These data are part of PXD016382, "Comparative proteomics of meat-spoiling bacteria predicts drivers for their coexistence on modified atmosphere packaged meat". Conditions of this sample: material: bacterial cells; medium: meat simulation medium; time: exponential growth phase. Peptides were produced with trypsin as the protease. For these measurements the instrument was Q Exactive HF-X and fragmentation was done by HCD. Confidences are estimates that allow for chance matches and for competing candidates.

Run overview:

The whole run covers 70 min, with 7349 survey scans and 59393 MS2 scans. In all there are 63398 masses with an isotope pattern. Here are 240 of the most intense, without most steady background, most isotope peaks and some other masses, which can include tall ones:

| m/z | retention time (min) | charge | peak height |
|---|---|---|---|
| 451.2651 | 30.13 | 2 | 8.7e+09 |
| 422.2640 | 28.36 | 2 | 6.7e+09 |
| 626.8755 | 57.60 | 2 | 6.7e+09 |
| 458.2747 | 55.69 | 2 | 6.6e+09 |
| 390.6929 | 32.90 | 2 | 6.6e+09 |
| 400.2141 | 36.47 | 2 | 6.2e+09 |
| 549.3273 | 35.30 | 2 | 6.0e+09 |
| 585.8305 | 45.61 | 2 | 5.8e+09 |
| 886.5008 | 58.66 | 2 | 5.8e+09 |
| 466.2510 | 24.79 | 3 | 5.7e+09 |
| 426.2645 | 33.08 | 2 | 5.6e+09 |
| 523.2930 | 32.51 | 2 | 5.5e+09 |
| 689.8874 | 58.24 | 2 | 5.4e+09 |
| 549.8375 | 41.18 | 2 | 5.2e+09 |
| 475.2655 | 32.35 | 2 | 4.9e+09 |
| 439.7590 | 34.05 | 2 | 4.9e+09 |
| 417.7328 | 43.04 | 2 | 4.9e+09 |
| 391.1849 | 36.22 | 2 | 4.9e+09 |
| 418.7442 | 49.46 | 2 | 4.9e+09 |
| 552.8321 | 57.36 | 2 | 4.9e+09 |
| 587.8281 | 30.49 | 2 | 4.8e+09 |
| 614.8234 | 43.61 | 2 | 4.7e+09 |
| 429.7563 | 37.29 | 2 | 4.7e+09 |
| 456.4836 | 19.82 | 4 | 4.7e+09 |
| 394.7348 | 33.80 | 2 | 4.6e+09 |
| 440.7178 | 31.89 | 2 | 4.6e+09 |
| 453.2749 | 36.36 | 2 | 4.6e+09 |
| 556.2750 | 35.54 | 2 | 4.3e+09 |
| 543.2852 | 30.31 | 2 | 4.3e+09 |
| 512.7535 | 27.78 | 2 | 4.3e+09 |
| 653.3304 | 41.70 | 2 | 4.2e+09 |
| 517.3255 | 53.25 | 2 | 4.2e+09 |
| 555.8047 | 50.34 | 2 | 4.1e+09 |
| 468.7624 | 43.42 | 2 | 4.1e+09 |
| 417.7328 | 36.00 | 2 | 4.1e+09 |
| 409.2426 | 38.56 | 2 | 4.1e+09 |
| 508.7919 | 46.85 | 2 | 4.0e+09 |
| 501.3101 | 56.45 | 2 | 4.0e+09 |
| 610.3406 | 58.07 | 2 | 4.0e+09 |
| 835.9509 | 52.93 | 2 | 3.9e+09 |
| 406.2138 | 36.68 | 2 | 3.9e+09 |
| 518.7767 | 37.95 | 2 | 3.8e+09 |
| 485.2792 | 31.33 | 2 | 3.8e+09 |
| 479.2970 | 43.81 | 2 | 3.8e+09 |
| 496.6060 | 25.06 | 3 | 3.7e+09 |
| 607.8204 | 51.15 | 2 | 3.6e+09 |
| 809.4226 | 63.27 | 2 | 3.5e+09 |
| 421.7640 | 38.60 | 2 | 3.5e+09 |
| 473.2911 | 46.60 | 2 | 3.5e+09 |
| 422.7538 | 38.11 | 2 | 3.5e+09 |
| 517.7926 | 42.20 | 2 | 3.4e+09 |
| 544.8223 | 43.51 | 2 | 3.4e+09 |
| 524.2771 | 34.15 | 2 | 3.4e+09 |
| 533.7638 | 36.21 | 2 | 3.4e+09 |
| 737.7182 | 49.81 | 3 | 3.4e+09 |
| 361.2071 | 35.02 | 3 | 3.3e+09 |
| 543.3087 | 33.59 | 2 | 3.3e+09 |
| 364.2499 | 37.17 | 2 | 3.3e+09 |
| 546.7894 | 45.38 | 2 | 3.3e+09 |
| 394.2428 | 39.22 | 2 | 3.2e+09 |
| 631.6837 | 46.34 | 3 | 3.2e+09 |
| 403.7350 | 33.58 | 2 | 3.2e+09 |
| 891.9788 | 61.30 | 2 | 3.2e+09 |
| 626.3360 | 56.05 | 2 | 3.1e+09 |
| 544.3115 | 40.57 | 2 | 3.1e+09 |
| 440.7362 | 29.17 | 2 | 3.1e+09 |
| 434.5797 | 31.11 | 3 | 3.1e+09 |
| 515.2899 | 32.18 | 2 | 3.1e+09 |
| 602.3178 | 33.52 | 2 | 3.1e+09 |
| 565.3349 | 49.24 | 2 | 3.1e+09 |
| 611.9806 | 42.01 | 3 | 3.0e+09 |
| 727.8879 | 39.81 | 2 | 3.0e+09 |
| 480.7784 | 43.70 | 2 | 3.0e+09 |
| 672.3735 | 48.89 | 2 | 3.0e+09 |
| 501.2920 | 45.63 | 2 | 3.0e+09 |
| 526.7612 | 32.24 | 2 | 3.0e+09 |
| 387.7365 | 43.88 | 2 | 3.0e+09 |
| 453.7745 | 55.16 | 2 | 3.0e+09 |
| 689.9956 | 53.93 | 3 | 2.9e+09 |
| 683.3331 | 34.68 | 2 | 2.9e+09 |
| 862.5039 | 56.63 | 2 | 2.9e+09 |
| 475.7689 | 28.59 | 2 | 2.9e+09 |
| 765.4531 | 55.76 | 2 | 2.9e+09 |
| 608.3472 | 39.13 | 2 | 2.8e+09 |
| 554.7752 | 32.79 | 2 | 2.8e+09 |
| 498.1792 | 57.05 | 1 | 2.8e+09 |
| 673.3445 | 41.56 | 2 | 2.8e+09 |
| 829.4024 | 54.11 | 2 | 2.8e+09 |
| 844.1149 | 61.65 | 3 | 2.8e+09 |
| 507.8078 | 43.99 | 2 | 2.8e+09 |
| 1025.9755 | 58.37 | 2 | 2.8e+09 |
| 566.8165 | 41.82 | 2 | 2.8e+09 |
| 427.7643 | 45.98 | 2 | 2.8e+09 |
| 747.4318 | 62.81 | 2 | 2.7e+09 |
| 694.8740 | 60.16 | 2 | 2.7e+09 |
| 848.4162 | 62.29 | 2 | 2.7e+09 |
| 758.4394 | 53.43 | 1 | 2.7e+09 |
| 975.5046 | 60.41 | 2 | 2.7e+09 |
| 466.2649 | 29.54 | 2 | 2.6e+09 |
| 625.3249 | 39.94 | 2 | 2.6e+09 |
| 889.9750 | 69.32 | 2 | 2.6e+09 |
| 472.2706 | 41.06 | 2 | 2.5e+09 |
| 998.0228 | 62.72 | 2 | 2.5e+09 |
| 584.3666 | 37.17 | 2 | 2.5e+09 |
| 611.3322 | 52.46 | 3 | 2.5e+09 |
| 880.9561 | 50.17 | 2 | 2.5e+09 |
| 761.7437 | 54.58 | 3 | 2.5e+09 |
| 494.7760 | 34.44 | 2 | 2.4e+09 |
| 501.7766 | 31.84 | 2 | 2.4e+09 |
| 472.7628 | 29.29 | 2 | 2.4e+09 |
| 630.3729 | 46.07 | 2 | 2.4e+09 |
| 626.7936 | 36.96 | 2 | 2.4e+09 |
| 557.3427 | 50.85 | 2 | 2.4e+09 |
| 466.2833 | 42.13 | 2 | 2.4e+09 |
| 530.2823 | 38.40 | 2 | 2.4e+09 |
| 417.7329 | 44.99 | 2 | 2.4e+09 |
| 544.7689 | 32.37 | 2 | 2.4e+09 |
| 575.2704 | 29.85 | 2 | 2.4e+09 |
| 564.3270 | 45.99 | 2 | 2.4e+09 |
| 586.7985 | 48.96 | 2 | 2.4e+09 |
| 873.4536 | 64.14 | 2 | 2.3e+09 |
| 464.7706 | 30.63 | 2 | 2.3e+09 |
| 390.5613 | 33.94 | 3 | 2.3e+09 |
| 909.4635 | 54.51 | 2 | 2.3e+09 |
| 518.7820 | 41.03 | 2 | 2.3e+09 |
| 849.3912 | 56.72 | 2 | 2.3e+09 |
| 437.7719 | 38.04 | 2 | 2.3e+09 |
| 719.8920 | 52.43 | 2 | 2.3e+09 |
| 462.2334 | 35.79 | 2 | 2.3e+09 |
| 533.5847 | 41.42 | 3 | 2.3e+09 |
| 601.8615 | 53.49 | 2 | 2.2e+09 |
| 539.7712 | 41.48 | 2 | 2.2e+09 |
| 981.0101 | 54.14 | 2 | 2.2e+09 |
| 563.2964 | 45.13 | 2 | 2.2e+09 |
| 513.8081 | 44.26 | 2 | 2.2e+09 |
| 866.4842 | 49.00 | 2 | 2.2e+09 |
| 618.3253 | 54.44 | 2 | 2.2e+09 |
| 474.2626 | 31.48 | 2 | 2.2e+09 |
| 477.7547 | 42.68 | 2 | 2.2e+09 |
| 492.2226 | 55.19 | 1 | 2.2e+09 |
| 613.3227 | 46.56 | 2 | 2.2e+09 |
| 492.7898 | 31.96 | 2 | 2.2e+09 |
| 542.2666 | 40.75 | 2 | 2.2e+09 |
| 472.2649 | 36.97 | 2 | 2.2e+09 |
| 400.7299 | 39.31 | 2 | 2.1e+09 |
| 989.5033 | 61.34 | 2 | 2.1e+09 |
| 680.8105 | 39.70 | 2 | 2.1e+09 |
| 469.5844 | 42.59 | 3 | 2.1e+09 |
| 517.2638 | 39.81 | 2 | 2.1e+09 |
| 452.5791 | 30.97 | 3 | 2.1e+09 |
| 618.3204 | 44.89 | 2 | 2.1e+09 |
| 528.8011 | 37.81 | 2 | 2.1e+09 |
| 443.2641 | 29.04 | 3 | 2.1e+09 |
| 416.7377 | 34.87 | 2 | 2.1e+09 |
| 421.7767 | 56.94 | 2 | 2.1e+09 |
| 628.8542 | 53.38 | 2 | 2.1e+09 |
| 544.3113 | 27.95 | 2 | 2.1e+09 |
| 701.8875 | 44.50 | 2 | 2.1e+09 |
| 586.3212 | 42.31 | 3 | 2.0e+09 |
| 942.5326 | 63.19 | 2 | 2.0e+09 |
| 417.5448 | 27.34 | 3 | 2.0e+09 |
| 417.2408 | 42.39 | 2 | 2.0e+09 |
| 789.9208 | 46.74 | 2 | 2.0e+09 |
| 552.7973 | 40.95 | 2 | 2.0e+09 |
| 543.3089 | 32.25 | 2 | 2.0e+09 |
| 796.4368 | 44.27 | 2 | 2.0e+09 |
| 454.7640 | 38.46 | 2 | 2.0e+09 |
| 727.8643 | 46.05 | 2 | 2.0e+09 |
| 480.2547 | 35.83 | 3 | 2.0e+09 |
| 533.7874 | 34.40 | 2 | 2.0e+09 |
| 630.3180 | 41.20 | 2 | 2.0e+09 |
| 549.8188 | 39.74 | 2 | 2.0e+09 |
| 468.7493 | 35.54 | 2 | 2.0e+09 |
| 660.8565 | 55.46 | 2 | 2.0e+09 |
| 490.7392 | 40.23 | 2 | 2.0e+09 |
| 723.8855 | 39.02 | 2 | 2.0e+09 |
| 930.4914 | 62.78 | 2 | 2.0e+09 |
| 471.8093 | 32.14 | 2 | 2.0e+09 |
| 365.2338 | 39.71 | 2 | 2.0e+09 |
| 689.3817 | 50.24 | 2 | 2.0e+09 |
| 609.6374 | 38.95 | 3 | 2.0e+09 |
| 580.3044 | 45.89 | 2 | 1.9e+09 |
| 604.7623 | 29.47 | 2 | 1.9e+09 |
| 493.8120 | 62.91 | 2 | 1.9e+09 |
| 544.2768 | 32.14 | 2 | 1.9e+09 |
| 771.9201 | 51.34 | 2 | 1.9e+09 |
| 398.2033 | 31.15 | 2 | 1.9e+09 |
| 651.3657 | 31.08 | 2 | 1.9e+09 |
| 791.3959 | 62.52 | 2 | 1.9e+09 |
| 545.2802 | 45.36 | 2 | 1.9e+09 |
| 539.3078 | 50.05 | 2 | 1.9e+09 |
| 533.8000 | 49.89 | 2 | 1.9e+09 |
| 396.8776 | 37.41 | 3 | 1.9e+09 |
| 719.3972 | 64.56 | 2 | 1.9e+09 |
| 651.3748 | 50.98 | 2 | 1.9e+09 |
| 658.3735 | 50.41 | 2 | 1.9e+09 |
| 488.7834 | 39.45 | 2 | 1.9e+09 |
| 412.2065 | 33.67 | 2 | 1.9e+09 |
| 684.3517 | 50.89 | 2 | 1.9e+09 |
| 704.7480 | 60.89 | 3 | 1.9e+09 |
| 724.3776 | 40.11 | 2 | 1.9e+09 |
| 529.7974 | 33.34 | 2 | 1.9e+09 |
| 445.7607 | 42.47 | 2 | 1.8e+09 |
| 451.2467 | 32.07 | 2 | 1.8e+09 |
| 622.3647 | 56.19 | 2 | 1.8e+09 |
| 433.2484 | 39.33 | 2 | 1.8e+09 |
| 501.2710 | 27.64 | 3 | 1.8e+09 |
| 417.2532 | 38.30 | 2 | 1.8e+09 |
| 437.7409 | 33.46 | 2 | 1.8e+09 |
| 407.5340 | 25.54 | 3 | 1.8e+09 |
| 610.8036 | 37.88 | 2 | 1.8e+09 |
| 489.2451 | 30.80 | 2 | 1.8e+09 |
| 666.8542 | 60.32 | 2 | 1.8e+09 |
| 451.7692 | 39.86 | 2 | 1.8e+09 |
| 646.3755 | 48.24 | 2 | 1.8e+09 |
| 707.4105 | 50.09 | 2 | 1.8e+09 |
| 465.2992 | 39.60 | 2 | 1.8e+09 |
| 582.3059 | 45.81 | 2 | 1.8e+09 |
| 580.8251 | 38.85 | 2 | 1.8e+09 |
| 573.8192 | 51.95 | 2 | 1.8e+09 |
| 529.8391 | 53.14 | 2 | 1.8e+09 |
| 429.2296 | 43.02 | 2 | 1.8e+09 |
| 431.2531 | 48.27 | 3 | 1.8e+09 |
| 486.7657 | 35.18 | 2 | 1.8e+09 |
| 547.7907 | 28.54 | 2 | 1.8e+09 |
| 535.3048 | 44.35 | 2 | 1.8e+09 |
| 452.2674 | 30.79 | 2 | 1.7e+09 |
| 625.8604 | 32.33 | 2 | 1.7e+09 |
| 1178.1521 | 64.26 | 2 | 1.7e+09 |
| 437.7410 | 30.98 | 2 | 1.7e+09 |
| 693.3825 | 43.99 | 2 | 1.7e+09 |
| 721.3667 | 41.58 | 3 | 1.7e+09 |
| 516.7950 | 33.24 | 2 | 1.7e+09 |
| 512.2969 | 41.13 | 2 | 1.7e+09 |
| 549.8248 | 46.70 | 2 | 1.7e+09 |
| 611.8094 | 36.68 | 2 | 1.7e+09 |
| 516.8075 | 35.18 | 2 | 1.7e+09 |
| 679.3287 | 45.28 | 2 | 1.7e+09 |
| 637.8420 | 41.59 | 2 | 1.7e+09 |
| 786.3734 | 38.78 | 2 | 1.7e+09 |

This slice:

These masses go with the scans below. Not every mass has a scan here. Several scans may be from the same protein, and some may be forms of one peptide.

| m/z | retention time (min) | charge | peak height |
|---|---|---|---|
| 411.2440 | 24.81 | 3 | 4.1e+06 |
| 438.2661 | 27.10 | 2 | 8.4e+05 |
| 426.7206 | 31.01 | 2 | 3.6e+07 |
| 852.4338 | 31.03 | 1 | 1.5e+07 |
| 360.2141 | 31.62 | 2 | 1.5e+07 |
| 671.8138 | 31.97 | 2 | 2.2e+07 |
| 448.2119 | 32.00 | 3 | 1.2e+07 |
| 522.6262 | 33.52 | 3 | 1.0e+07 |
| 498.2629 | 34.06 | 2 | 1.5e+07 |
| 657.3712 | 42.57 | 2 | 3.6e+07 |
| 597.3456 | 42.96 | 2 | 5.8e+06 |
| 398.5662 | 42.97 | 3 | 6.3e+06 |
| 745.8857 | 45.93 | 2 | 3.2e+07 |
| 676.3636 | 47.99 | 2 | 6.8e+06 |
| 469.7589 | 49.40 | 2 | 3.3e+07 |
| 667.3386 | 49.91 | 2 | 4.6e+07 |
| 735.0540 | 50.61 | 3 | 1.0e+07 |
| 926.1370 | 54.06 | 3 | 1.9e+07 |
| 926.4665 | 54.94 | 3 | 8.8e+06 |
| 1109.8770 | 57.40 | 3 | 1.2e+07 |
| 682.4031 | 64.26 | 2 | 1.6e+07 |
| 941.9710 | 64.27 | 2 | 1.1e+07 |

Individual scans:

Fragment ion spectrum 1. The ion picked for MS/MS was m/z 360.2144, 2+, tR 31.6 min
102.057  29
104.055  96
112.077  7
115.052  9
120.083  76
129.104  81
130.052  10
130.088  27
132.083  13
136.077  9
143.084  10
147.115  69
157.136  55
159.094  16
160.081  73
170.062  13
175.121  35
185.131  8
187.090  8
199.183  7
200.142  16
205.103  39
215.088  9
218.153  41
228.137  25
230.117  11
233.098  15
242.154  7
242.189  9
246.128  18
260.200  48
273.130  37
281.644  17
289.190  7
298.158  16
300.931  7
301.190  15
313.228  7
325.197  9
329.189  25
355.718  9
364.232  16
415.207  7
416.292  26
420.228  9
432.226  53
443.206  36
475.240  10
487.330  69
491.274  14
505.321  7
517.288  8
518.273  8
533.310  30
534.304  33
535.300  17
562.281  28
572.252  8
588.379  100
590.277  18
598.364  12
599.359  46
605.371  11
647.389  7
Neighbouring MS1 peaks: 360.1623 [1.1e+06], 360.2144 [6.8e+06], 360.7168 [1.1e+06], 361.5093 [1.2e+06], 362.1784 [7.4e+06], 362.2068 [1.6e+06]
Possible sequences:
* MTAGVIK [high]
Source protein: NUDIX hydrolase (KIJ12_02230, A0A9Q3SW95)
Fragment annotation: 104.055 (immonium M); 129.104 (y1-H2O); 130.088 (y1-NH3); 147.115 (y1); 205.103 (a2); 215.088 (b2-H2O); 228.137 (int(AGV)); 230.117 (int(TAG)); 233.098 (b2); 242.189 (y2-H2O); 260.200 (y2); 329.189 (int(TAGV)); 416.292 (y4); 487.330 (y5); 588.379 (y6)

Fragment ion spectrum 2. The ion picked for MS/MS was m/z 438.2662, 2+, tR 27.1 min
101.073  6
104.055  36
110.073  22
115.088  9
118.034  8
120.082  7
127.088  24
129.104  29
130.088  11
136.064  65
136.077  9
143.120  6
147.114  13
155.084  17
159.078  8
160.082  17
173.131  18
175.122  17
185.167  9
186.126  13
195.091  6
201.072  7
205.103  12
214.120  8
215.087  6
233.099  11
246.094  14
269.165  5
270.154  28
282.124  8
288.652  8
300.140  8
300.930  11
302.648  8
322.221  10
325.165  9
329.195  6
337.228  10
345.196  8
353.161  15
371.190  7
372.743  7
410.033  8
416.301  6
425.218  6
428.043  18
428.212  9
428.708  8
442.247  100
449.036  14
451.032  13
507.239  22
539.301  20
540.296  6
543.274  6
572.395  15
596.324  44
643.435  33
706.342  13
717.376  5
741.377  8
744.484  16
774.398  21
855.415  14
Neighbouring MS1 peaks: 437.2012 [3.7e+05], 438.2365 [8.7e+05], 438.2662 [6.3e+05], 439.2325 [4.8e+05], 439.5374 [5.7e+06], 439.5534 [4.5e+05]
Compared with scan 1, the neutral mass is about 156.10 Da heavier. Recurring here: scan 1's b2. Shifted by that mass: that scan's y2 to 416.301 (y3 here), y4 to 572.395 (y5 here), y5 to 643.435 (y6 here), y6 to 744.484 (y7 here).
Possible sequences:
* MTAGVIKR [very high]
Source protein: NUDIX hydrolase (KIJ12_02230, A0A9Q3SW95)
Fragment annotation: 104.055 (immonium M); 175.122 (y1); 205.103 (a2); 215.087 (b2-H2O); 233.099 (b2); 322.221 (y6++); 372.743 (y7++); 416.301 (y3); 572.395 (y5); 643.435 (y6); 744.484 (y7)

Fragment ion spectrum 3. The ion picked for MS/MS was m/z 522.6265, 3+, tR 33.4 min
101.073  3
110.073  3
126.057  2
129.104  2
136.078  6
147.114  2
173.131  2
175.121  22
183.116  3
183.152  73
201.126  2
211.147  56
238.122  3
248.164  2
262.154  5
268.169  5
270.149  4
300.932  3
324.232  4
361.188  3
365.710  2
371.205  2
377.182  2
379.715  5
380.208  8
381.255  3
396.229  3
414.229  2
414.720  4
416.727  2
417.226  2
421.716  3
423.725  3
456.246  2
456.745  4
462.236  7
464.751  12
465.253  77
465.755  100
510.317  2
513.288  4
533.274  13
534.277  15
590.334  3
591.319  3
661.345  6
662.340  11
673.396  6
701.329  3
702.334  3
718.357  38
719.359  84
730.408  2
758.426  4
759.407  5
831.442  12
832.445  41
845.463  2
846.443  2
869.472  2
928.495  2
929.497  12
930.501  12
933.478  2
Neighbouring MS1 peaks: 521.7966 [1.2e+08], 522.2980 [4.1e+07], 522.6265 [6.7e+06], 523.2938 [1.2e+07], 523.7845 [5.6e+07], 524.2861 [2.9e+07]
Possible sequences:
* LTHHLQYPTNITK [high]
Source protein: Nicotinamide phosphoribosyltransferase (KIJ12_02115, A0A9Q3SUI8)
Fragment annotation: 101.073 (immonium Q); 110.073 (immonium H); 129.104 (y1-H2O); 136.078 (immonium Y); 147.114 (y1); 248.164 (y2); 365.710 (b6++); 673.396 (y6); 730.408 (b6)

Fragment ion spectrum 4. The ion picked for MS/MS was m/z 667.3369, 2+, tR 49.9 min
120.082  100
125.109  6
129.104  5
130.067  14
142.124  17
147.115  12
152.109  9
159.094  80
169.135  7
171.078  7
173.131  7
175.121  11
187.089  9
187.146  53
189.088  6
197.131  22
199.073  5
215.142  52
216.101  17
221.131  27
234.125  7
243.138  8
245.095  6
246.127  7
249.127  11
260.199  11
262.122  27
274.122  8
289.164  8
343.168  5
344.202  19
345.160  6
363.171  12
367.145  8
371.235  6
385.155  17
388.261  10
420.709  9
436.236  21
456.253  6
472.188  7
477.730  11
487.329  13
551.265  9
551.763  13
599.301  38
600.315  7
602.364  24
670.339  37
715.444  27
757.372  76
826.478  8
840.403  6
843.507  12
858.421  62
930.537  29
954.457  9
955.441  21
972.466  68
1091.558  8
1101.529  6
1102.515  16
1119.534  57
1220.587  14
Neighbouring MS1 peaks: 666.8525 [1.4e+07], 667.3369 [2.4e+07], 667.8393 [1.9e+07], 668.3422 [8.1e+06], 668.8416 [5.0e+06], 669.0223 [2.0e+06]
Possible sequences:
* LTFNTSAYFNR [very high]
Source protein: Nicotinamide phosphoribosyltransferase (KIJ12_02115, A0A9Q3SUI8)
Fragment annotation: 120.082 (immonium F); 171.078 (int(TS-H2O)); 175.121 (y1); 187.146 (a2); 189.088 (int(TS)); 197.131 (b2-H2O); 215.142 (b2); 216.101 (int(NT)); 221.131 (int(TF-CO)); 234.125 (int(FN-CO)); 249.127 (int(TF)); 262.122 (int(FN)); 289.164 (y2); 344.202 (b3-H2O); 345.160 (int(TFN-H2O)); 363.171 (int(TFN)); 420.709 (y7-H2O++); 436.236 (y3); 477.730 (y8-H2O++); 551.265 (y9-H2O++); 551.763 (y9-NH3++); 599.301 (y4); 670.339 (y5); 757.372 (y6); 840.403 (y7-H2O); 858.421 (y7); 954.457 (y8-H2O); 955.441 (y8-NH3); 972.466 (y8); 1101.529 (y9-H2O); 1102.515 (y9-NH3); 1119.534 (y9); 1220.587 (y10)
Probably co-isolated: ESWSQIDVQLK (2+), giving 147.115 (y1); 260.199 (y2); 388.261 (y3); 487.329 (y4); 715.444 (y6); 843.507 (y7); 930.537 (y8)

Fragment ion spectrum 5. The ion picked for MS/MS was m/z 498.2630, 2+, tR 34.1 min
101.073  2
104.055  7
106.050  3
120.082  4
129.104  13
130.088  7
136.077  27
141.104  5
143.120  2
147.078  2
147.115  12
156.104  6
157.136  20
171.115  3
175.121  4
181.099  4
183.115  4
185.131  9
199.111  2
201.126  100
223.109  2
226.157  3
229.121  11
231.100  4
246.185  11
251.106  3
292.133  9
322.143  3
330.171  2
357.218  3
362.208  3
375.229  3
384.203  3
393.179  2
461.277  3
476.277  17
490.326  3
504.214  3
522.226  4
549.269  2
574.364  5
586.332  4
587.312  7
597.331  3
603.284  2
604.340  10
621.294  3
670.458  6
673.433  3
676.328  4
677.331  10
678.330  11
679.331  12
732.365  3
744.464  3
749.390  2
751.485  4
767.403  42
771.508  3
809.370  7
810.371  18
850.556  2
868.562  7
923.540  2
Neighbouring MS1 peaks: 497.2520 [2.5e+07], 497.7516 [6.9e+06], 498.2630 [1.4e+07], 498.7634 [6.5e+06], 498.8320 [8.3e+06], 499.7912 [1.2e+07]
Possible sequences:
* DIYQTEVK [very high]
Source protein: Lysophospholipase (C122C_1795, A0A9Q3XTM3)
Fragment annotation: 101.073 (immonium Q); 129.104 (y1-H2O); 130.088 (y1-NH3); 136.077 (immonium Y); 147.115 (y1); 201.126 (a2); 229.121 (b2); 231.100 (int(TE)); 246.185 (y2); 292.133 (int(YQ)); 330.171 (int(TEV)); 357.218 (y3-H2O); 375.229 (y3); 384.203 (y6++); 393.179 (int(YQT)); 476.277 (y4); 522.226 (int(YQTE)); 586.332 (y5-H2O); 587.312 (y5-NH3); 603.284 (b5-H2O); 604.340 (y5); 621.294 (b5); 749.390 (y6-H2O); 767.403 (y6)
Probably co-isolated: KPTPITIVK (2+), giving 226.157 (b2); 670.458 (y6); 751.485 (b7); 771.508 (y7); 868.562 (y8)

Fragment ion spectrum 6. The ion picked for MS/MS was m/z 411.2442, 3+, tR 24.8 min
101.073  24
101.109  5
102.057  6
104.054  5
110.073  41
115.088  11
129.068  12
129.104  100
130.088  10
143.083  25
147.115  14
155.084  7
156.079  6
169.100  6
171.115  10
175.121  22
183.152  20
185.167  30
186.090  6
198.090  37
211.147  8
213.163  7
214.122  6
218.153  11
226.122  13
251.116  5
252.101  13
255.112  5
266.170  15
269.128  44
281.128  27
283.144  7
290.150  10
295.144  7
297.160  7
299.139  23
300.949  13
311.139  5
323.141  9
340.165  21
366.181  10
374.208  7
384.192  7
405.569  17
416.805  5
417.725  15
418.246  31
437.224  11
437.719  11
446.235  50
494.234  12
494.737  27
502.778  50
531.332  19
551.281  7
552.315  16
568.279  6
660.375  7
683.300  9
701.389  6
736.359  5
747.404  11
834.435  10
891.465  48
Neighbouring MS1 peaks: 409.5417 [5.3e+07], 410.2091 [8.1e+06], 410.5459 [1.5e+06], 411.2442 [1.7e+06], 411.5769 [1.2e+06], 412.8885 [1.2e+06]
Possible sequences:
* KVIGSSEIKDR [very high]
Source protein: Nicotinamide phosphoribosyltransferase (KIJ12_02115, A0A9Q3SUI8)
Fragment annotation: 101.109 (a1); 102.057 (immonium E); 175.121 (y1); 211.147 (b2-NH3); 266.170 (y4++); 290.150 (y2); 374.208 (y6++); 405.569 (precursor-NH3+++); 417.725 (y7++); 418.246 (y3); 437.719 (y8-NH3++); 446.235 (y8++); 502.778 (y9++); 531.332 (y4); 552.315 (y10++); 660.375 (y5); 701.389 (b7); 747.404 (y6); 834.435 (y7); 891.465 (y8)

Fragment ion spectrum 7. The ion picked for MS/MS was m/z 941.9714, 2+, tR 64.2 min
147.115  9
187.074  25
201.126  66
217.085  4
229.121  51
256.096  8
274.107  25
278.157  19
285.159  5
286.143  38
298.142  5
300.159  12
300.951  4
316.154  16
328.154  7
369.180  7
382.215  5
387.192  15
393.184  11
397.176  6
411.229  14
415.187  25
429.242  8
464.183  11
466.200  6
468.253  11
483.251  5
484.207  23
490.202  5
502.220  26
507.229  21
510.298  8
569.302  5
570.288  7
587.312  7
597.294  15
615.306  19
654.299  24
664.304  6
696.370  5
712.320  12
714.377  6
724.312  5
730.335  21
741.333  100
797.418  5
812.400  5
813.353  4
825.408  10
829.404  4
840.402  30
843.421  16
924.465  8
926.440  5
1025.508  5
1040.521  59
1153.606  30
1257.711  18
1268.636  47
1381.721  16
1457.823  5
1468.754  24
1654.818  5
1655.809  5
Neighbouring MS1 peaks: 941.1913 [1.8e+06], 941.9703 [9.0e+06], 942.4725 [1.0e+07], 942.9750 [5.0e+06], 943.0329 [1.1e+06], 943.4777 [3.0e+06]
Possible sequences:
* DLGESLDLVTVSFNDMK [very high]
Source protein: NUDIX hydrolase (KIJ12_02230, A0A9Q3SW95)
Fragment annotation: 147.115 (y1); 187.074 (int(GE)); 201.126 (a2); 217.085 (int(ES)); 229.121 (b2); 256.096 (int(GES-H2O)); 274.107 (int(GES)); 278.157 (y2); 286.143 (b3); 298.142 (int(SLD-H2O)); 300.159 (int(LGE)); 316.154 (int(SLD)); 387.192 (a4); 393.184 (y3); 397.176 (b4-H2O); 415.187 (b4); 429.242 (int(SLDL)); 464.183 (int(SFND)); 484.207 (b5-H2O); 490.202 (y4-NH3); 502.220 (b5); 507.229 (y4); 587.312 (a6); 597.294 (b6-H2O); 615.306 (b6); 654.299 (y5); 712.320 (b7-H2O); 724.312 (y6-NH3); 730.335 (b7); 741.333 (y6); 825.408 (b8-H2O); 840.402 (y7); 843.421 (b8); 1040.521 (y9); 1153.606 (y10); 1268.636 (y11); 1381.721 (y12); 1468.754 (y13); 1654.818 (y15); 1655.809 (y15 13C)

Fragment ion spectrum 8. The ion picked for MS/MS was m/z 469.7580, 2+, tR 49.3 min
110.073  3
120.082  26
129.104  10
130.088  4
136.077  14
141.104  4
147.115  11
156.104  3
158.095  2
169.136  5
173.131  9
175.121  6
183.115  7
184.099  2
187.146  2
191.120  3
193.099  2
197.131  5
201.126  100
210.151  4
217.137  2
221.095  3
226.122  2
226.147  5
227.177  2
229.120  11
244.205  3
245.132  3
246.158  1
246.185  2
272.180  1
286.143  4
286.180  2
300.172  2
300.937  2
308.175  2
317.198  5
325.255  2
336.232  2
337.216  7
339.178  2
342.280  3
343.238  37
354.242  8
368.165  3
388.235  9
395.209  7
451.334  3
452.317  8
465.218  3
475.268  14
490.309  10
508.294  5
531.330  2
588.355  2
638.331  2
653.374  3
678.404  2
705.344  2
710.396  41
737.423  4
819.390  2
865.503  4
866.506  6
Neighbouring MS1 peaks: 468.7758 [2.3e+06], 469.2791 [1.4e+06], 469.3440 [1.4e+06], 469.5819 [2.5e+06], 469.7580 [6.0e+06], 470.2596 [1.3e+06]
Possible sequences:
* DLGYFPVK [very high]
Source protein: Nicotinamide phosphoribosyltransferase (KIJ12_02115, A0A9Q3SUI8)
Fragment annotation: 120.082 (immonium F); 129.104 (y1-H2O); 130.088 (y1-NH3); 136.077 (immonium Y); 147.115 (y1); 169.136 (int(PV-CO)); 193.099 (int(GY-CO)); 197.131 (int(PV)); 201.126 (a2); 217.137 (int(FP-CO)); 221.095 (int(GY)); 229.120 (b2); 245.132 (int(FP)); 246.185 (y2); 286.143 (b3); 343.238 (y3); 368.165 (int(GYF)); 465.218 (int(GYFP)); 490.309 (y4); 653.374 (y5); 710.396 (y6)
Probably co-isolated: GIHSFYNLSAAAR (3+), giving 175.121 (y1); 246.158 (y2); 308.175 (b3); 317.198 (y3); 388.235 (y4); 395.209 (b4); 475.268 (y5); 588.355 (y6); 705.344 (b6); 819.390 (b7)

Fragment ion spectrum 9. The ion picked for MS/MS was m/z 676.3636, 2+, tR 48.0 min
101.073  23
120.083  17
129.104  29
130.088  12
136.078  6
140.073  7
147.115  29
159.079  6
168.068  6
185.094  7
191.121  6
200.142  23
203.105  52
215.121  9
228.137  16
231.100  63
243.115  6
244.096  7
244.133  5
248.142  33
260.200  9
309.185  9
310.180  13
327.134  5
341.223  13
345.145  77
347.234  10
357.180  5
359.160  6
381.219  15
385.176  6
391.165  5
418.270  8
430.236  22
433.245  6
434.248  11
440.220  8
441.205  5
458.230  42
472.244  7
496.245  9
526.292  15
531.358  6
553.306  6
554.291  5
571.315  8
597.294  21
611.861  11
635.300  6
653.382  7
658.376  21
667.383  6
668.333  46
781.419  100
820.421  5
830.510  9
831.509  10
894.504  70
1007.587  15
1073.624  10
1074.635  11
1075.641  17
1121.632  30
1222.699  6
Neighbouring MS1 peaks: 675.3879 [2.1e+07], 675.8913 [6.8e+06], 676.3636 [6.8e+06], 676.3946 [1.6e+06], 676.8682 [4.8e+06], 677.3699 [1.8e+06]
Possible sequences:
* TENLILATDAYK [high]
Source protein: Nicotinamide phosphoribosyltransferase (KIJ12_02115, A0A9Q3SUI8)
Fragment annotation: 129.104 (y1-H2O); 130.088 (y1-NH3); 136.078 (immonium Y); 147.115 (y1); 200.142 (int(NL-CO)); 203.105 (a2); 228.137 (int(NL)); 231.100 (b2); 244.096 (int(EN)); 310.180 (y2); 327.134 (b3-H2O); 341.223 (int(NLI)); 345.145 (b3); 357.180 (int(ENL)); 359.160 (int(ATDA)); 381.219 (y3); 430.236 (a4); 440.220 (b4-H2O); 441.205 (b4-NH3); 458.230 (b4); 496.245 (y4); 553.306 (b5-H2O); 554.291 (b5-NH3); 571.315 (b5); 597.294 (y5); 668.333 (y6); 781.419 (y7); 894.504 (y8); 1007.587 (y9); 1121.632 (y10)

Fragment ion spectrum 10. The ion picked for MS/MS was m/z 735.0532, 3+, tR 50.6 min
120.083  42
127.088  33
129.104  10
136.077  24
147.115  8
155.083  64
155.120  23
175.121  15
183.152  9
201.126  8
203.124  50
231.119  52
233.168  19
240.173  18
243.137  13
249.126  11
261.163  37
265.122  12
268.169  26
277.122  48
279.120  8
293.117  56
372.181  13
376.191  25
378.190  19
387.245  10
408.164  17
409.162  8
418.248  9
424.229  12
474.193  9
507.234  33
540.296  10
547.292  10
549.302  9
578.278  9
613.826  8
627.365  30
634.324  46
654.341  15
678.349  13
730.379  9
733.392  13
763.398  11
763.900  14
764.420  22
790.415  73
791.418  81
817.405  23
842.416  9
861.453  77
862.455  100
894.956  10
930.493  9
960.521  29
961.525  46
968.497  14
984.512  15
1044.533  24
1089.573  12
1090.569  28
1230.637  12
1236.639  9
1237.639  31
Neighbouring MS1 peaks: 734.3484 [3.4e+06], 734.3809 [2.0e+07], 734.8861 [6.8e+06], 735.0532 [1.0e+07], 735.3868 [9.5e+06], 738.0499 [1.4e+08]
Possible sequences:
* GPIFSIETQSVNLYNGHQAK [very high]
Source protein: NUDIX hydrolase (KIJ12_02230, A0A9Q3SW95)
Fragment annotation: 120.083 (immonium F); 127.088 (a2); 129.104 (y1-H2O); 136.077 (immonium Y); 147.115 (y1); 155.083 (b2); 201.126 (y2-NH3); 240.173 (a3); 268.169 (b3); 540.296 (y5); 654.341 (y6); 730.379 (y13++); 817.405 (y7); 894.956 (y16++); 930.493 (y8); 968.497 (y17++); 1044.533 (y9); 1230.637 (y11)
Probably co-isolated: VMFEVAGVSEATAR (2+), giving 175.121 (y1); 231.119 (b2); 378.190 (b3); 418.248 (y4); 507.234 (b4); 547.292 (y5); 634.324 (y6); 733.392 (y7); 790.415 (y8); 861.453 (y9); 960.521 (y10); 1089.573 (y11); 1236.639 (y12)

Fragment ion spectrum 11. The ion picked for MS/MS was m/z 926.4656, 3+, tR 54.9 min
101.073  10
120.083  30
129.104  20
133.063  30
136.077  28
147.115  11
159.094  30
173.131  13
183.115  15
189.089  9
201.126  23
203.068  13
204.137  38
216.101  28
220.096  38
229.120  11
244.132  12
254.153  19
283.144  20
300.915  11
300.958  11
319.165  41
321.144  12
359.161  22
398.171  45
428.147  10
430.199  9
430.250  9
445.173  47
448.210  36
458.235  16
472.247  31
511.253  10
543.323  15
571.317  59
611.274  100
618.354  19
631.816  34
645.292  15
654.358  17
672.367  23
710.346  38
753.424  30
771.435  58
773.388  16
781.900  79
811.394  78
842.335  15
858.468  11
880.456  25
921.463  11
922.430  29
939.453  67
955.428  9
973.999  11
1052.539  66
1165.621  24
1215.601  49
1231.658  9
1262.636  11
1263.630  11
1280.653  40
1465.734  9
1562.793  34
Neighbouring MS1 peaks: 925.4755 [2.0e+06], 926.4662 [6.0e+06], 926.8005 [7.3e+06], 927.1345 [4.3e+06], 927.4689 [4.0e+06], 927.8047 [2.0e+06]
Possible sequences:
* DKDIVTVSQNDPGQDLLQTVYEN(+0.98)GK [very high]
Source protein: Nicotinamide phosphoribosyltransferase (KIJ12_02115, A0A9Q3SUI8)
Fragment annotation: 101.073 (immonium Q); 129.104 (y1-H2O); 136.077 (immonium Y); 147.115 (y1); 173.131 (int(VT-CO)); 183.115 (int(VT-H2O)); 201.126 (int(VT)); 204.137 (y2); 216.101 (int(SQ)); 229.120 (int(DI)); 244.132 (b2); 283.144 (int(PGQ)); 319.165 (y3); 359.161 (b3); 398.171 (int(DPGQ)); 430.199 (y4-H2O); 445.173 (int(SQND)); 448.210 (y4); 472.247 (b4); 543.323 (a5); 571.317 (b5); 611.274 (y5); 654.358 (b6-H2O); 672.367 (b6); 710.346 (y6); 753.424 (b7-H2O); 771.435 (b7); 773.388 (y14-NH3++); 781.900 (y14++); 811.394 (y7); 858.468 (b8); 922.430 (y8-NH3); 939.453 (y8); 1052.539 (y9); 1165.621 (y10); 1215.601 (b11); 1262.636 (y11-H2O); 1263.630 (y11-NH3); 1280.653 (y11); 1465.734 (y13); 1562.793 (y14)

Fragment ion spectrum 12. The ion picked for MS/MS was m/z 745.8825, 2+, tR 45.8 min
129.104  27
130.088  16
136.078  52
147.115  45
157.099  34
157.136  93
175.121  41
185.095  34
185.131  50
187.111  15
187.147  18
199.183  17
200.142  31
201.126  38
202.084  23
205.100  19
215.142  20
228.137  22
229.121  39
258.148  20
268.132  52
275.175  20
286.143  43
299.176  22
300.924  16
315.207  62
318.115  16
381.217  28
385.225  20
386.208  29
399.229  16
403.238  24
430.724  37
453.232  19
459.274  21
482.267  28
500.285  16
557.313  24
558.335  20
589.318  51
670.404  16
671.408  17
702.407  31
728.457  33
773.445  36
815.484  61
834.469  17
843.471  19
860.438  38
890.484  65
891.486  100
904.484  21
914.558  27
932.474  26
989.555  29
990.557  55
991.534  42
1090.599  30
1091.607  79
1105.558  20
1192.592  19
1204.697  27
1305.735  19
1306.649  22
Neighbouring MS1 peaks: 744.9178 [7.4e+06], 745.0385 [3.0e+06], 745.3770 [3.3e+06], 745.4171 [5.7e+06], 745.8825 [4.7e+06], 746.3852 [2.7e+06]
Possible sequences:
* AINSNSMALWQQK [very high]
Source protein: Lysophospholipase (C122C_1795, A0A9Q3XTM3)
Fragment annotation: 129.104 (y1-H2O); 130.088 (y1-NH3); 147.115 (y1); 157.136 (a2); 185.131 (b2); 258.148 (y2-NH3); 275.175 (y2); 299.176 (b3); 385.225 (y3-H2O); 386.208 (b4); 403.238 (y3); 589.318 (y4); 702.407 (y5); 773.445 (y6); 904.484 (y7); 1105.558 (y9); 1192.592 (y10); 1306.649 (y11)
Probably co-isolated: SPTLTVGYLNQPAK (2+), giving 185.095 (b2); 286.143 (b3); 315.207 (y3); 399.229 (b4); 557.313 (y5); 890.484 (y8); 989.555 (y9); 1090.599 (y10)

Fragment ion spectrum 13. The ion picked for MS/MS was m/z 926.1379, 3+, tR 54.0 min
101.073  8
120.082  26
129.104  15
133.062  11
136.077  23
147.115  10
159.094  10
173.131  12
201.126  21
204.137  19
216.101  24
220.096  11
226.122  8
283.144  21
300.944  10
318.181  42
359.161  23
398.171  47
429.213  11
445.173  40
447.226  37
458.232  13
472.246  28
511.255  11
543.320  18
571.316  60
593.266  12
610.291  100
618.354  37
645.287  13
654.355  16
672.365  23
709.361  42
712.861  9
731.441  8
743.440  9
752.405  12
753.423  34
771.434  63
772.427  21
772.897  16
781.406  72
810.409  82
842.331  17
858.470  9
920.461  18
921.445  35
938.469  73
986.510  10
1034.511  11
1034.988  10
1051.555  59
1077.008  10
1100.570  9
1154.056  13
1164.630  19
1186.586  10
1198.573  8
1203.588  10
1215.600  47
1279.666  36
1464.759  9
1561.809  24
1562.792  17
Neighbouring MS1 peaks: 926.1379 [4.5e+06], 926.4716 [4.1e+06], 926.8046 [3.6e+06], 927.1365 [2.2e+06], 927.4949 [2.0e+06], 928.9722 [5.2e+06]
Compared with scan 11, this peptide measures about 0.98 Da lighter. Recurring here: scan 11's b4, b5, b6, b7, b8, b11, y1 and y2. Shifted by that mass: that scan's y3 to 318.181, y4 to 447.226, y5 to 610.291, y6 to 709.361, y7 to 810.409.
Possible sequences:
* DKDIVTVSQNDPGQDLLQTVYENGK [very high]
Source protein: Nicotinamide phosphoribosyltransferase (KIJ12_02115, A0A9Q3SUI8)
Fragment annotation: 101.073 (immonium Q); 129.104 (y1-H2O); 136.077 (immonium Y); 147.115 (y1); 173.131 (int(VT-CO)); 201.126 (int(VT)); 204.137 (y2); 216.101 (int(SQ)); 226.122 (b2-H2O); 283.144 (int(PGQ)); 318.181 (y3); 359.161 (b3); 398.171 (int(DPGQ)); 429.213 (y4-H2O); 445.173 (int(SQND)); 447.226 (y4); 472.246 (b4); 511.255 (int(PGQDL)); 543.320 (a5); 571.316 (b5); 593.266 (y5-NH3); 610.291 (y5); 654.355 (b6-H2O); 672.365 (b6); 709.361 (y6); 743.440 (a7); 753.423 (b7-H2O); 771.434 (b7); 772.897 (y14-NH3++); 781.406 (y14++); 810.409 (y7); 858.470 (b8); 920.461 (precursor-NH3+++); 921.445 (y8-NH3); 938.469 (y8); 1051.555 (y9); 1100.570 (b10); 1198.573 (b11-NH3); 1215.600 (b11); 1279.666 (y11); 1464.759 (y13); 1561.809 (y14)

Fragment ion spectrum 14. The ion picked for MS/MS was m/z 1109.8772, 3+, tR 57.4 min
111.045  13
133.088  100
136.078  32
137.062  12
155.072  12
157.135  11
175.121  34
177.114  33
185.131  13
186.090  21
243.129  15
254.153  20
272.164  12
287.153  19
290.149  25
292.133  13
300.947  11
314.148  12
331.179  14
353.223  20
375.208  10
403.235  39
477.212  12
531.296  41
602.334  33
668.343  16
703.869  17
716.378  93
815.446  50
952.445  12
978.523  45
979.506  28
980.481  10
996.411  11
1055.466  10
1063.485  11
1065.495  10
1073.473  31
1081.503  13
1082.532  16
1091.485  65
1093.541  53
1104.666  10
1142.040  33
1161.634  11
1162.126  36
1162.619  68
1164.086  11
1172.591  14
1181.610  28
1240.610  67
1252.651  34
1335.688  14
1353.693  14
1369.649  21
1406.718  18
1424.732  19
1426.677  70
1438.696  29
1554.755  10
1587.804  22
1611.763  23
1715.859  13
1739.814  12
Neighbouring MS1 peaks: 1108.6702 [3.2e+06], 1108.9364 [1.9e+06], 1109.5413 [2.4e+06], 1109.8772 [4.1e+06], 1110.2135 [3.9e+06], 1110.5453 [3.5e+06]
Possible sequences:
* ALSVWATEHSVATAYGAGQGEFDYVNAQLDR via the M+1 peak [very high]
Source protein: Nicotinamide phosphoribosyltransferase (KIJ12_02115, A0A9Q3SUI8)
Fragment annotation: 136.078 (immonium Y); 157.135 (a2); 175.121 (y1); 185.131 (b2); 186.090 (int(GQ)); 254.153 (b3-H2O); 272.164 (b3); 290.149 (y2); 292.133 (int(AYG)); 314.148 (int(NAQ)); 353.223 (b4-H2O); 403.235 (y3); 531.296 (y4); 602.334 (y5); 668.343 (b13-H2O++); 703.869 (b14-H2O++); 716.378 (y6); 815.446 (y7); 1082.532 (b10); 1093.541 (y9); 1181.610 (b11); 1240.610 (y10); 1252.651 (b12); 1335.688 (b13-H2O); 1353.693 (b13); 1369.649 (y11); 1406.718 (b14-H2O); 1424.732 (b14); 1426.677 (y12); 1587.804 (b15); 1611.763 (y14); 1715.859 (b17); 1739.814 (y16)

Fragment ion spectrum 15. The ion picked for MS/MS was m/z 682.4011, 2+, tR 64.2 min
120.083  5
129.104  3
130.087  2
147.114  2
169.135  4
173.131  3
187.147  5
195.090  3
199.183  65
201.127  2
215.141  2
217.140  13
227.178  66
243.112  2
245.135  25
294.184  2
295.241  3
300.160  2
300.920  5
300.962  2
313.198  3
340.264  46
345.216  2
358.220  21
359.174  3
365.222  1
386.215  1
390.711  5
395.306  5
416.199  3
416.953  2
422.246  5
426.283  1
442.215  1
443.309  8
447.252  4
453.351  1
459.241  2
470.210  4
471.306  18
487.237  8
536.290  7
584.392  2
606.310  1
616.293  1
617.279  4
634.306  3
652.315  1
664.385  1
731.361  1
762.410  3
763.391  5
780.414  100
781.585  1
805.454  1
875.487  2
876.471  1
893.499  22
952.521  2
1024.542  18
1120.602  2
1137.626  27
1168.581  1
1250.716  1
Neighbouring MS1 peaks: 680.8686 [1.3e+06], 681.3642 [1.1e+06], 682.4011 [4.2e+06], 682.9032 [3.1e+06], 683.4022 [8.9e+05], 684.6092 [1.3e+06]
Possible sequences:
* IILMIPFNGAFK [very high]
Source protein: Lysophospholipase (C122C_1795, A0A9Q3XTM3)
Fragment annotation: 120.083 (immonium F); 129.104 (y1-H2O); 130.087 (y1-NH3); 147.114 (y1); 199.183 (a2); 217.140 (int(LM-CO)); 227.178 (b2); 243.112 (int(NGA)); 245.135 (int(LM)); 294.184 (y2); 340.264 (b3); 358.220 (int(ILM)); 359.174 (int(PFN)); 365.222 (y3); 390.711 (y7++); 416.199 (int(PFNG)); 422.246 (y4); 443.309 (a4); 447.252 (y8++); 471.306 (b4); 487.237 (int(PFNGA)); 536.290 (y5); 584.392 (b5); 634.306 (int(PFNGAF)); 763.391 (y7-NH3); 780.414 (y7); 876.471 (y8-NH3); 893.499 (y8); 1024.542 (y9); 1120.602 (y10-NH3); 1137.626 (y10); 1250.716 (y11)

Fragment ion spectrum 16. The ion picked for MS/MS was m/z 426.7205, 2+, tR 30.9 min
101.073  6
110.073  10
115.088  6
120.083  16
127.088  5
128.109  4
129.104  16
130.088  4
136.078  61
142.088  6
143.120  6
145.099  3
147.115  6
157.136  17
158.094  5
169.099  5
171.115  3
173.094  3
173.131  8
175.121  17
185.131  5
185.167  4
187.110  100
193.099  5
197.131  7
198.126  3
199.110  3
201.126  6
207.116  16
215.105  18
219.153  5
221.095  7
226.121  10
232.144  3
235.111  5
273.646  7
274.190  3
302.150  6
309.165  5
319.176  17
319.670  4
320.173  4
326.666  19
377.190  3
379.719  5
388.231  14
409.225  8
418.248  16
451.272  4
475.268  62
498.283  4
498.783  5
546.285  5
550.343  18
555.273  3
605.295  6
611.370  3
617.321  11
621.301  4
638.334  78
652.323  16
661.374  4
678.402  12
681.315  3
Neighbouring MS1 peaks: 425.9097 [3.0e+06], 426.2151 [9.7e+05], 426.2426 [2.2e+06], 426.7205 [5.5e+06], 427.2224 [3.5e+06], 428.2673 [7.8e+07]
Possible sequences:
* DVYGVSGR [very high]
Source protein: Nicotinamide phosphoribosyltransferase (KIJ12_02115, A0A9Q3SUI8)
Fragment annotation: 136.078 (immonium Y); 158.094 (y1-NH3); 175.121 (y1); 187.110 (a2); 193.099 (int(YG-CO)); 215.105 (b2); 221.095 (int(YG)); 232.144 (y2); 302.150 (y3-NH3); 319.176 (y3); 319.670 (y6++); 418.248 (y4); 475.268 (y5); 621.301 (y6-NH3); 638.334 (y6)

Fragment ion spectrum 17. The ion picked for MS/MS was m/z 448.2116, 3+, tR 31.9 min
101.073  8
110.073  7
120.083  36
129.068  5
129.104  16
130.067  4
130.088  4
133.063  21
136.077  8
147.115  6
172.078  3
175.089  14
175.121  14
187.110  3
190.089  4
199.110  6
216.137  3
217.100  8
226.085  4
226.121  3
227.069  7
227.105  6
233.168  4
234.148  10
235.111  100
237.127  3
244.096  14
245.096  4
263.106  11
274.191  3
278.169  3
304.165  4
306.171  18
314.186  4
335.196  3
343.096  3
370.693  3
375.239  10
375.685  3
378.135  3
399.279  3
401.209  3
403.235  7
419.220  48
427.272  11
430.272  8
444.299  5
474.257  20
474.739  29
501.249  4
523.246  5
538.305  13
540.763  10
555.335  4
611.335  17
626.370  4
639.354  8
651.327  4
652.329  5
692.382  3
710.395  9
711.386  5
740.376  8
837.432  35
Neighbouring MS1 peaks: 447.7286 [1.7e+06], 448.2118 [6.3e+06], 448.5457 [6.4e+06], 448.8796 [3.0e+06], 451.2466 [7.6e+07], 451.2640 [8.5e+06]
Possible sequences:
* DFDQPEHAVER [very high]
Source protein: NUDIX hydrolase (KIJ12_02230, A0A9Q3SW95)
Fragment annotation: 101.073 (immonium Q); 110.073 (immonium H); 120.083 (immonium F); 175.121 (y1); 199.110 (int(PE-CO)); 226.121 (int(QP)); 227.105 (int(PE)); 235.111 (a2); 244.096 (int(DQ)); 245.096 (b2-H2O); 263.106 (b2); 304.165 (y2); 306.171 (y5++); 370.693 (y6++); 378.135 (b3); 403.235 (y3); 419.220 (y7++); 474.739 (y8-NH3++); 540.763 (y9++); 611.335 (y5); 740.376 (y6); 837.432 (y7)

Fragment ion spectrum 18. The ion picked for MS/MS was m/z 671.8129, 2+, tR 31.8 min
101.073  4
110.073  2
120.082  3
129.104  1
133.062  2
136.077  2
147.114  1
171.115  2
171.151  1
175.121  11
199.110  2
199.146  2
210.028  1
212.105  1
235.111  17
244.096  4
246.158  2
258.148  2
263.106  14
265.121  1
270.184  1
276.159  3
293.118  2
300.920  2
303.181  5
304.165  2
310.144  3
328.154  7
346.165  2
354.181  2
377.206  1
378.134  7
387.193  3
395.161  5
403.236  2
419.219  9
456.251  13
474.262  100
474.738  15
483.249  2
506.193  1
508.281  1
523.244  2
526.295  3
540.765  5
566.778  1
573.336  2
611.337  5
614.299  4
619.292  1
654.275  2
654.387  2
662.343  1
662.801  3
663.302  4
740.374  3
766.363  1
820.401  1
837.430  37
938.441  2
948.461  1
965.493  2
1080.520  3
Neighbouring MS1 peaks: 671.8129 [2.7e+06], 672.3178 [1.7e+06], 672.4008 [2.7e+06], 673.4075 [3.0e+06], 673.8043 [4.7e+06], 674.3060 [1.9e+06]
The same neutral mass as scan 17, at another charge and at about the same time. The peaks in common include scan 17's y1, y2, y3, y5, y6, y7, y7++ and y9++.
Possible sequences:
* DFDQPEHAVER [very high]
Source protein: NUDIX hydrolase (KIJ12_02230, A0A9Q3SW95)
Fragment annotation: 101.073 (immonium Q); 110.073 (immonium H); 120.082 (immonium F); 171.115 (int(AV)); 175.121 (y1); 235.111 (a2); 244.096 (int(DQ)); 263.106 (b2); 304.165 (y2); 378.134 (b3); 403.236 (y3); 419.219 (y7++); 474.738 (y8-NH3++); 483.249 (y8++); 506.193 (b4); 540.765 (y9++); 611.337 (y5); 614.299 (y10++); 662.801 (precursor-H2O++); 663.302 (precursor-NH3++); 740.374 (y6); 820.401 (y7-NH3); 837.430 (y7); 948.461 (y8-NH3); 965.493 (y8); 1080.520 (y9)

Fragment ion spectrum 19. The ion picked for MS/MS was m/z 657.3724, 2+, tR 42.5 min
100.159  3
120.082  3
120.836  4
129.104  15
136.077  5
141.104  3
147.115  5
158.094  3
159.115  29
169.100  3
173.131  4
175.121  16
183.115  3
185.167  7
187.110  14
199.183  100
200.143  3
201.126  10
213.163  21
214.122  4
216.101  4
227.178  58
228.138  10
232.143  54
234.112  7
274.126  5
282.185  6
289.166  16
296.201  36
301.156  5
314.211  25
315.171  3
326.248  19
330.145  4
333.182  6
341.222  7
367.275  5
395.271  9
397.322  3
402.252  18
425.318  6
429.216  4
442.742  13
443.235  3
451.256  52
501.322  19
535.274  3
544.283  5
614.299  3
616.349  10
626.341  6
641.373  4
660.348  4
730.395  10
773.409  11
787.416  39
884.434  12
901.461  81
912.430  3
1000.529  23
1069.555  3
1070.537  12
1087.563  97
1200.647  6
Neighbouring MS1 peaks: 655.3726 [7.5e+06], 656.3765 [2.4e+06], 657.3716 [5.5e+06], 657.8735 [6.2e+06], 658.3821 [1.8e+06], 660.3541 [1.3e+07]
Possible sequences:
* ILSVNGNDVINR [very high]
Source protein: Nicotinamide phosphoribosyltransferase (KIJ12_02115, A0A9Q3SUI8)
Fragment annotation: 158.094 (y1-NH3); 159.115 (int(SV-CO)); 169.100 (int(SV-H2O)); 173.131 (int(LS-CO)); 175.121 (y1); 183.115 (int(LS-H2O)); 185.167 (int(VI-CO)); 187.110 (int(SV)); 199.183 (a2); 200.143 (int(IN-CO)); 201.126 (int(LS)); 213.163 (int(VI)); 214.122 (int(VN)); 227.178 (b2); 228.138 (int(IN)); 289.166 (y2); 296.201 (b3-H2O); 301.156 (int(SVN)); 314.211 (b3); 395.271 (b4-H2O); 402.252 (y3); 501.322 (y4); 535.274 (y10-H2O++); 544.283 (y10++); 616.349 (y5); 730.395 (y6); 787.416 (y7); 884.434 (y8-NH3); 901.461 (y8); 1000.529 (y9); 1069.555 (y10-H2O); 1070.537 (y10-NH3); 1087.563 (y10); 1200.647 (y11)

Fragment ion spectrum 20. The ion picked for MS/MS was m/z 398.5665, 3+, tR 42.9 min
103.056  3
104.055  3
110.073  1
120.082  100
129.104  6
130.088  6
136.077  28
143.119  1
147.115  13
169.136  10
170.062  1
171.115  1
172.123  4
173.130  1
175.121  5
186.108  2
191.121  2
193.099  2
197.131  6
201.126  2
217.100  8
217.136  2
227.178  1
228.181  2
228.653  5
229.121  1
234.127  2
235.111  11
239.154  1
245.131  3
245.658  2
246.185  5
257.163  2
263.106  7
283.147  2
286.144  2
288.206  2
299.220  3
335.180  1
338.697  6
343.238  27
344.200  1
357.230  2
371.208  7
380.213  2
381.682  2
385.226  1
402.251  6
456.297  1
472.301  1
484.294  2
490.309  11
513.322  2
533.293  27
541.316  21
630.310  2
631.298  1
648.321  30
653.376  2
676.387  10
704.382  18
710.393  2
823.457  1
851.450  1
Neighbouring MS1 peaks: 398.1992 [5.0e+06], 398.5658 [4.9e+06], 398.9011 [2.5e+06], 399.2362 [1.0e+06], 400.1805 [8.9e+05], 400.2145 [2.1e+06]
Relative to scan 8, this peptide measures about 255.18 Da heavier. The peaks in common include that scan's y1, y2, y3, y4, y5 and y6. Moved by the same mass: scan 8's b2 to 484.294 (b4 here), b3 to 541.316 (b5 here).
Possible sequences:
* VRDLGYFPVK [very high]
Source protein: Nicotinamide phosphoribosyltransferase (KIJ12_02115, A0A9Q3SUI8)
Fragment annotation: 120.082 (immonium F); 129.104 (y1-H2O); 130.088 (y1-NH3); 136.077 (immonium Y); 143.119 (int(LG-CO)); 147.115 (y1); 169.136 (int(PV-CO)); 171.115 (int(LG)); 172.123 (y3++); 186.108 (b3++); 197.131 (int(PV)); 201.126 (int(DL-CO)); 217.136 (int(FP-CO)); 229.121 (int(DL)); 239.154 (b2-NH3); 245.131 (int(FP)); 245.658 (y4++); 246.185 (y2); 286.144 (int(DLG)); 343.238 (y3); 344.200 (int(FPV)); 371.208 (b3); 385.226 (int(RDL)); 456.297 (a4); 472.301 (y4-H2O); 484.294 (b4); 490.309 (y4); 513.322 (a5); 541.316 (b5); 653.376 (y5); 676.387 (a6); 704.382 (b6); 710.393 (y6); 823.457 (a7); 851.450 (b7)

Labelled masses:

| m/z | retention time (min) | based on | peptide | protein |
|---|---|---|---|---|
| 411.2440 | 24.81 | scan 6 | KVIGSSEIKDR | Nicotinamide phosphoribosyltransferase (A0A9Q3SUI8) |
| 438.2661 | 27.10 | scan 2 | MTAGVIKR | NUDIX hydrolase (A0A9Q3SW95) |
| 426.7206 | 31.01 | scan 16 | DVYGVSGR | Nicotinamide phosphoribosyltransferase (A0A9Q3SUI8) |
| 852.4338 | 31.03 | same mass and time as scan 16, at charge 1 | DVYGVSGR | Nicotinamide phosphoribosyltransferase (A0A9Q3SUI8) |
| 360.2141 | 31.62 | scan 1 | MTAGVIK | NUDIX hydrolase (A0A9Q3SW95) |
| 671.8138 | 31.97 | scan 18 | DFDQPEHAVER | NUDIX hydrolase (A0A9Q3SW95) |
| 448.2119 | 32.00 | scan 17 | DFDQPEHAVER | NUDIX hydrolase (A0A9Q3SW95) |
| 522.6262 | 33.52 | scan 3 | LTHHLQYPTNITK | Nicotinamide phosphoribosyltransferase (A0A9Q3SUI8) |
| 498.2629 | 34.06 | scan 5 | DIYQTEVK | Lysophospholipase (A0A9Q3XTM3) |
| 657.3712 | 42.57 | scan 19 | ILSVNGNDVINR | Nicotinamide phosphoribosyltransferase (A0A9Q3SUI8) |
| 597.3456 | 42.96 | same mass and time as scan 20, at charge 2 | VRDLGYFPVK | Nicotinamide phosphoribosyltransferase (A0A9Q3SUI8) |
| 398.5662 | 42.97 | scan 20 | VRDLGYFPVK | Nicotinamide phosphoribosyltransferase (A0A9Q3SUI8) |
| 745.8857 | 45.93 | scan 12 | AINSNSMALWQQK | Lysophospholipase (A0A9Q3XTM3) |
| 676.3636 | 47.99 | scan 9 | TENLILATDAYK | Nicotinamide phosphoribosyltransferase (A0A9Q3SUI8) |
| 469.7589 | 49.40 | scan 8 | DLGYFPVK | Nicotinamide phosphoribosyltransferase (A0A9Q3SUI8) |
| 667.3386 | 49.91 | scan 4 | LTFNTSAYFNR | Nicotinamide phosphoribosyltransferase (A0A9Q3SUI8) |
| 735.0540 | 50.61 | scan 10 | GPIFSIETQSVNLYNGHQAK | NUDIX hydrolase (A0A9Q3SW95) |
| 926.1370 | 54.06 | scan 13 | DKDIVTVSQNDPGQDLLQTVYENGK | Nicotinamide phosphoribosyltransferase (A0A9Q3SUI8) |
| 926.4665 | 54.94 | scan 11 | DKDIVTVSQNDPGQDLLQTVYEN(+0.98)GK | Nicotinamide phosphoribosyltransferase (A0A9Q3SUI8) |
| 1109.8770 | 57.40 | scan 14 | ALSVWATEHSVATAYGAGQGEFDYVNAQLDR via the M+1 peak | Nicotinamide phosphoribosyltransferase (A0A9Q3SUI8) |
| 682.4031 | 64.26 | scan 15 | IILMIPFNGAFK | Lysophospholipase (A0A9Q3XTM3) |
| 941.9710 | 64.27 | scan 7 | DLGESLDLVTVSFNDMK | NUDIX hydrolase (A0A9Q3SW95) |

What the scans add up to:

- Scans 1, 2, 7, 10, 17 and 18: 5 peptides of NUDIX hydrolase (KIJ12_02230, A0A9Q3SW95). These scans cover residues 16-35, 82-92, 100-107 and 142-158 of its 183 residues.
- Scans 3, 4, 6, 8, 9, 11, 13, 14, 16, 19 and 20: 10 peptides of Nicotinamide phosphoribosyltransferase (KIJ12_02115, A0A9Q3SUI8). These scans cover residues 2-26, 73-83, 89-98, 211-249, 271-281 and 419-455 of its 458 residues.
- Scans 5, 12 and 15: 3 peptides of Lysophospholipase (C122C_1795, A0A9Q3XTM3). These scans cover residues 89-101 and 240-259 of its 297 residues.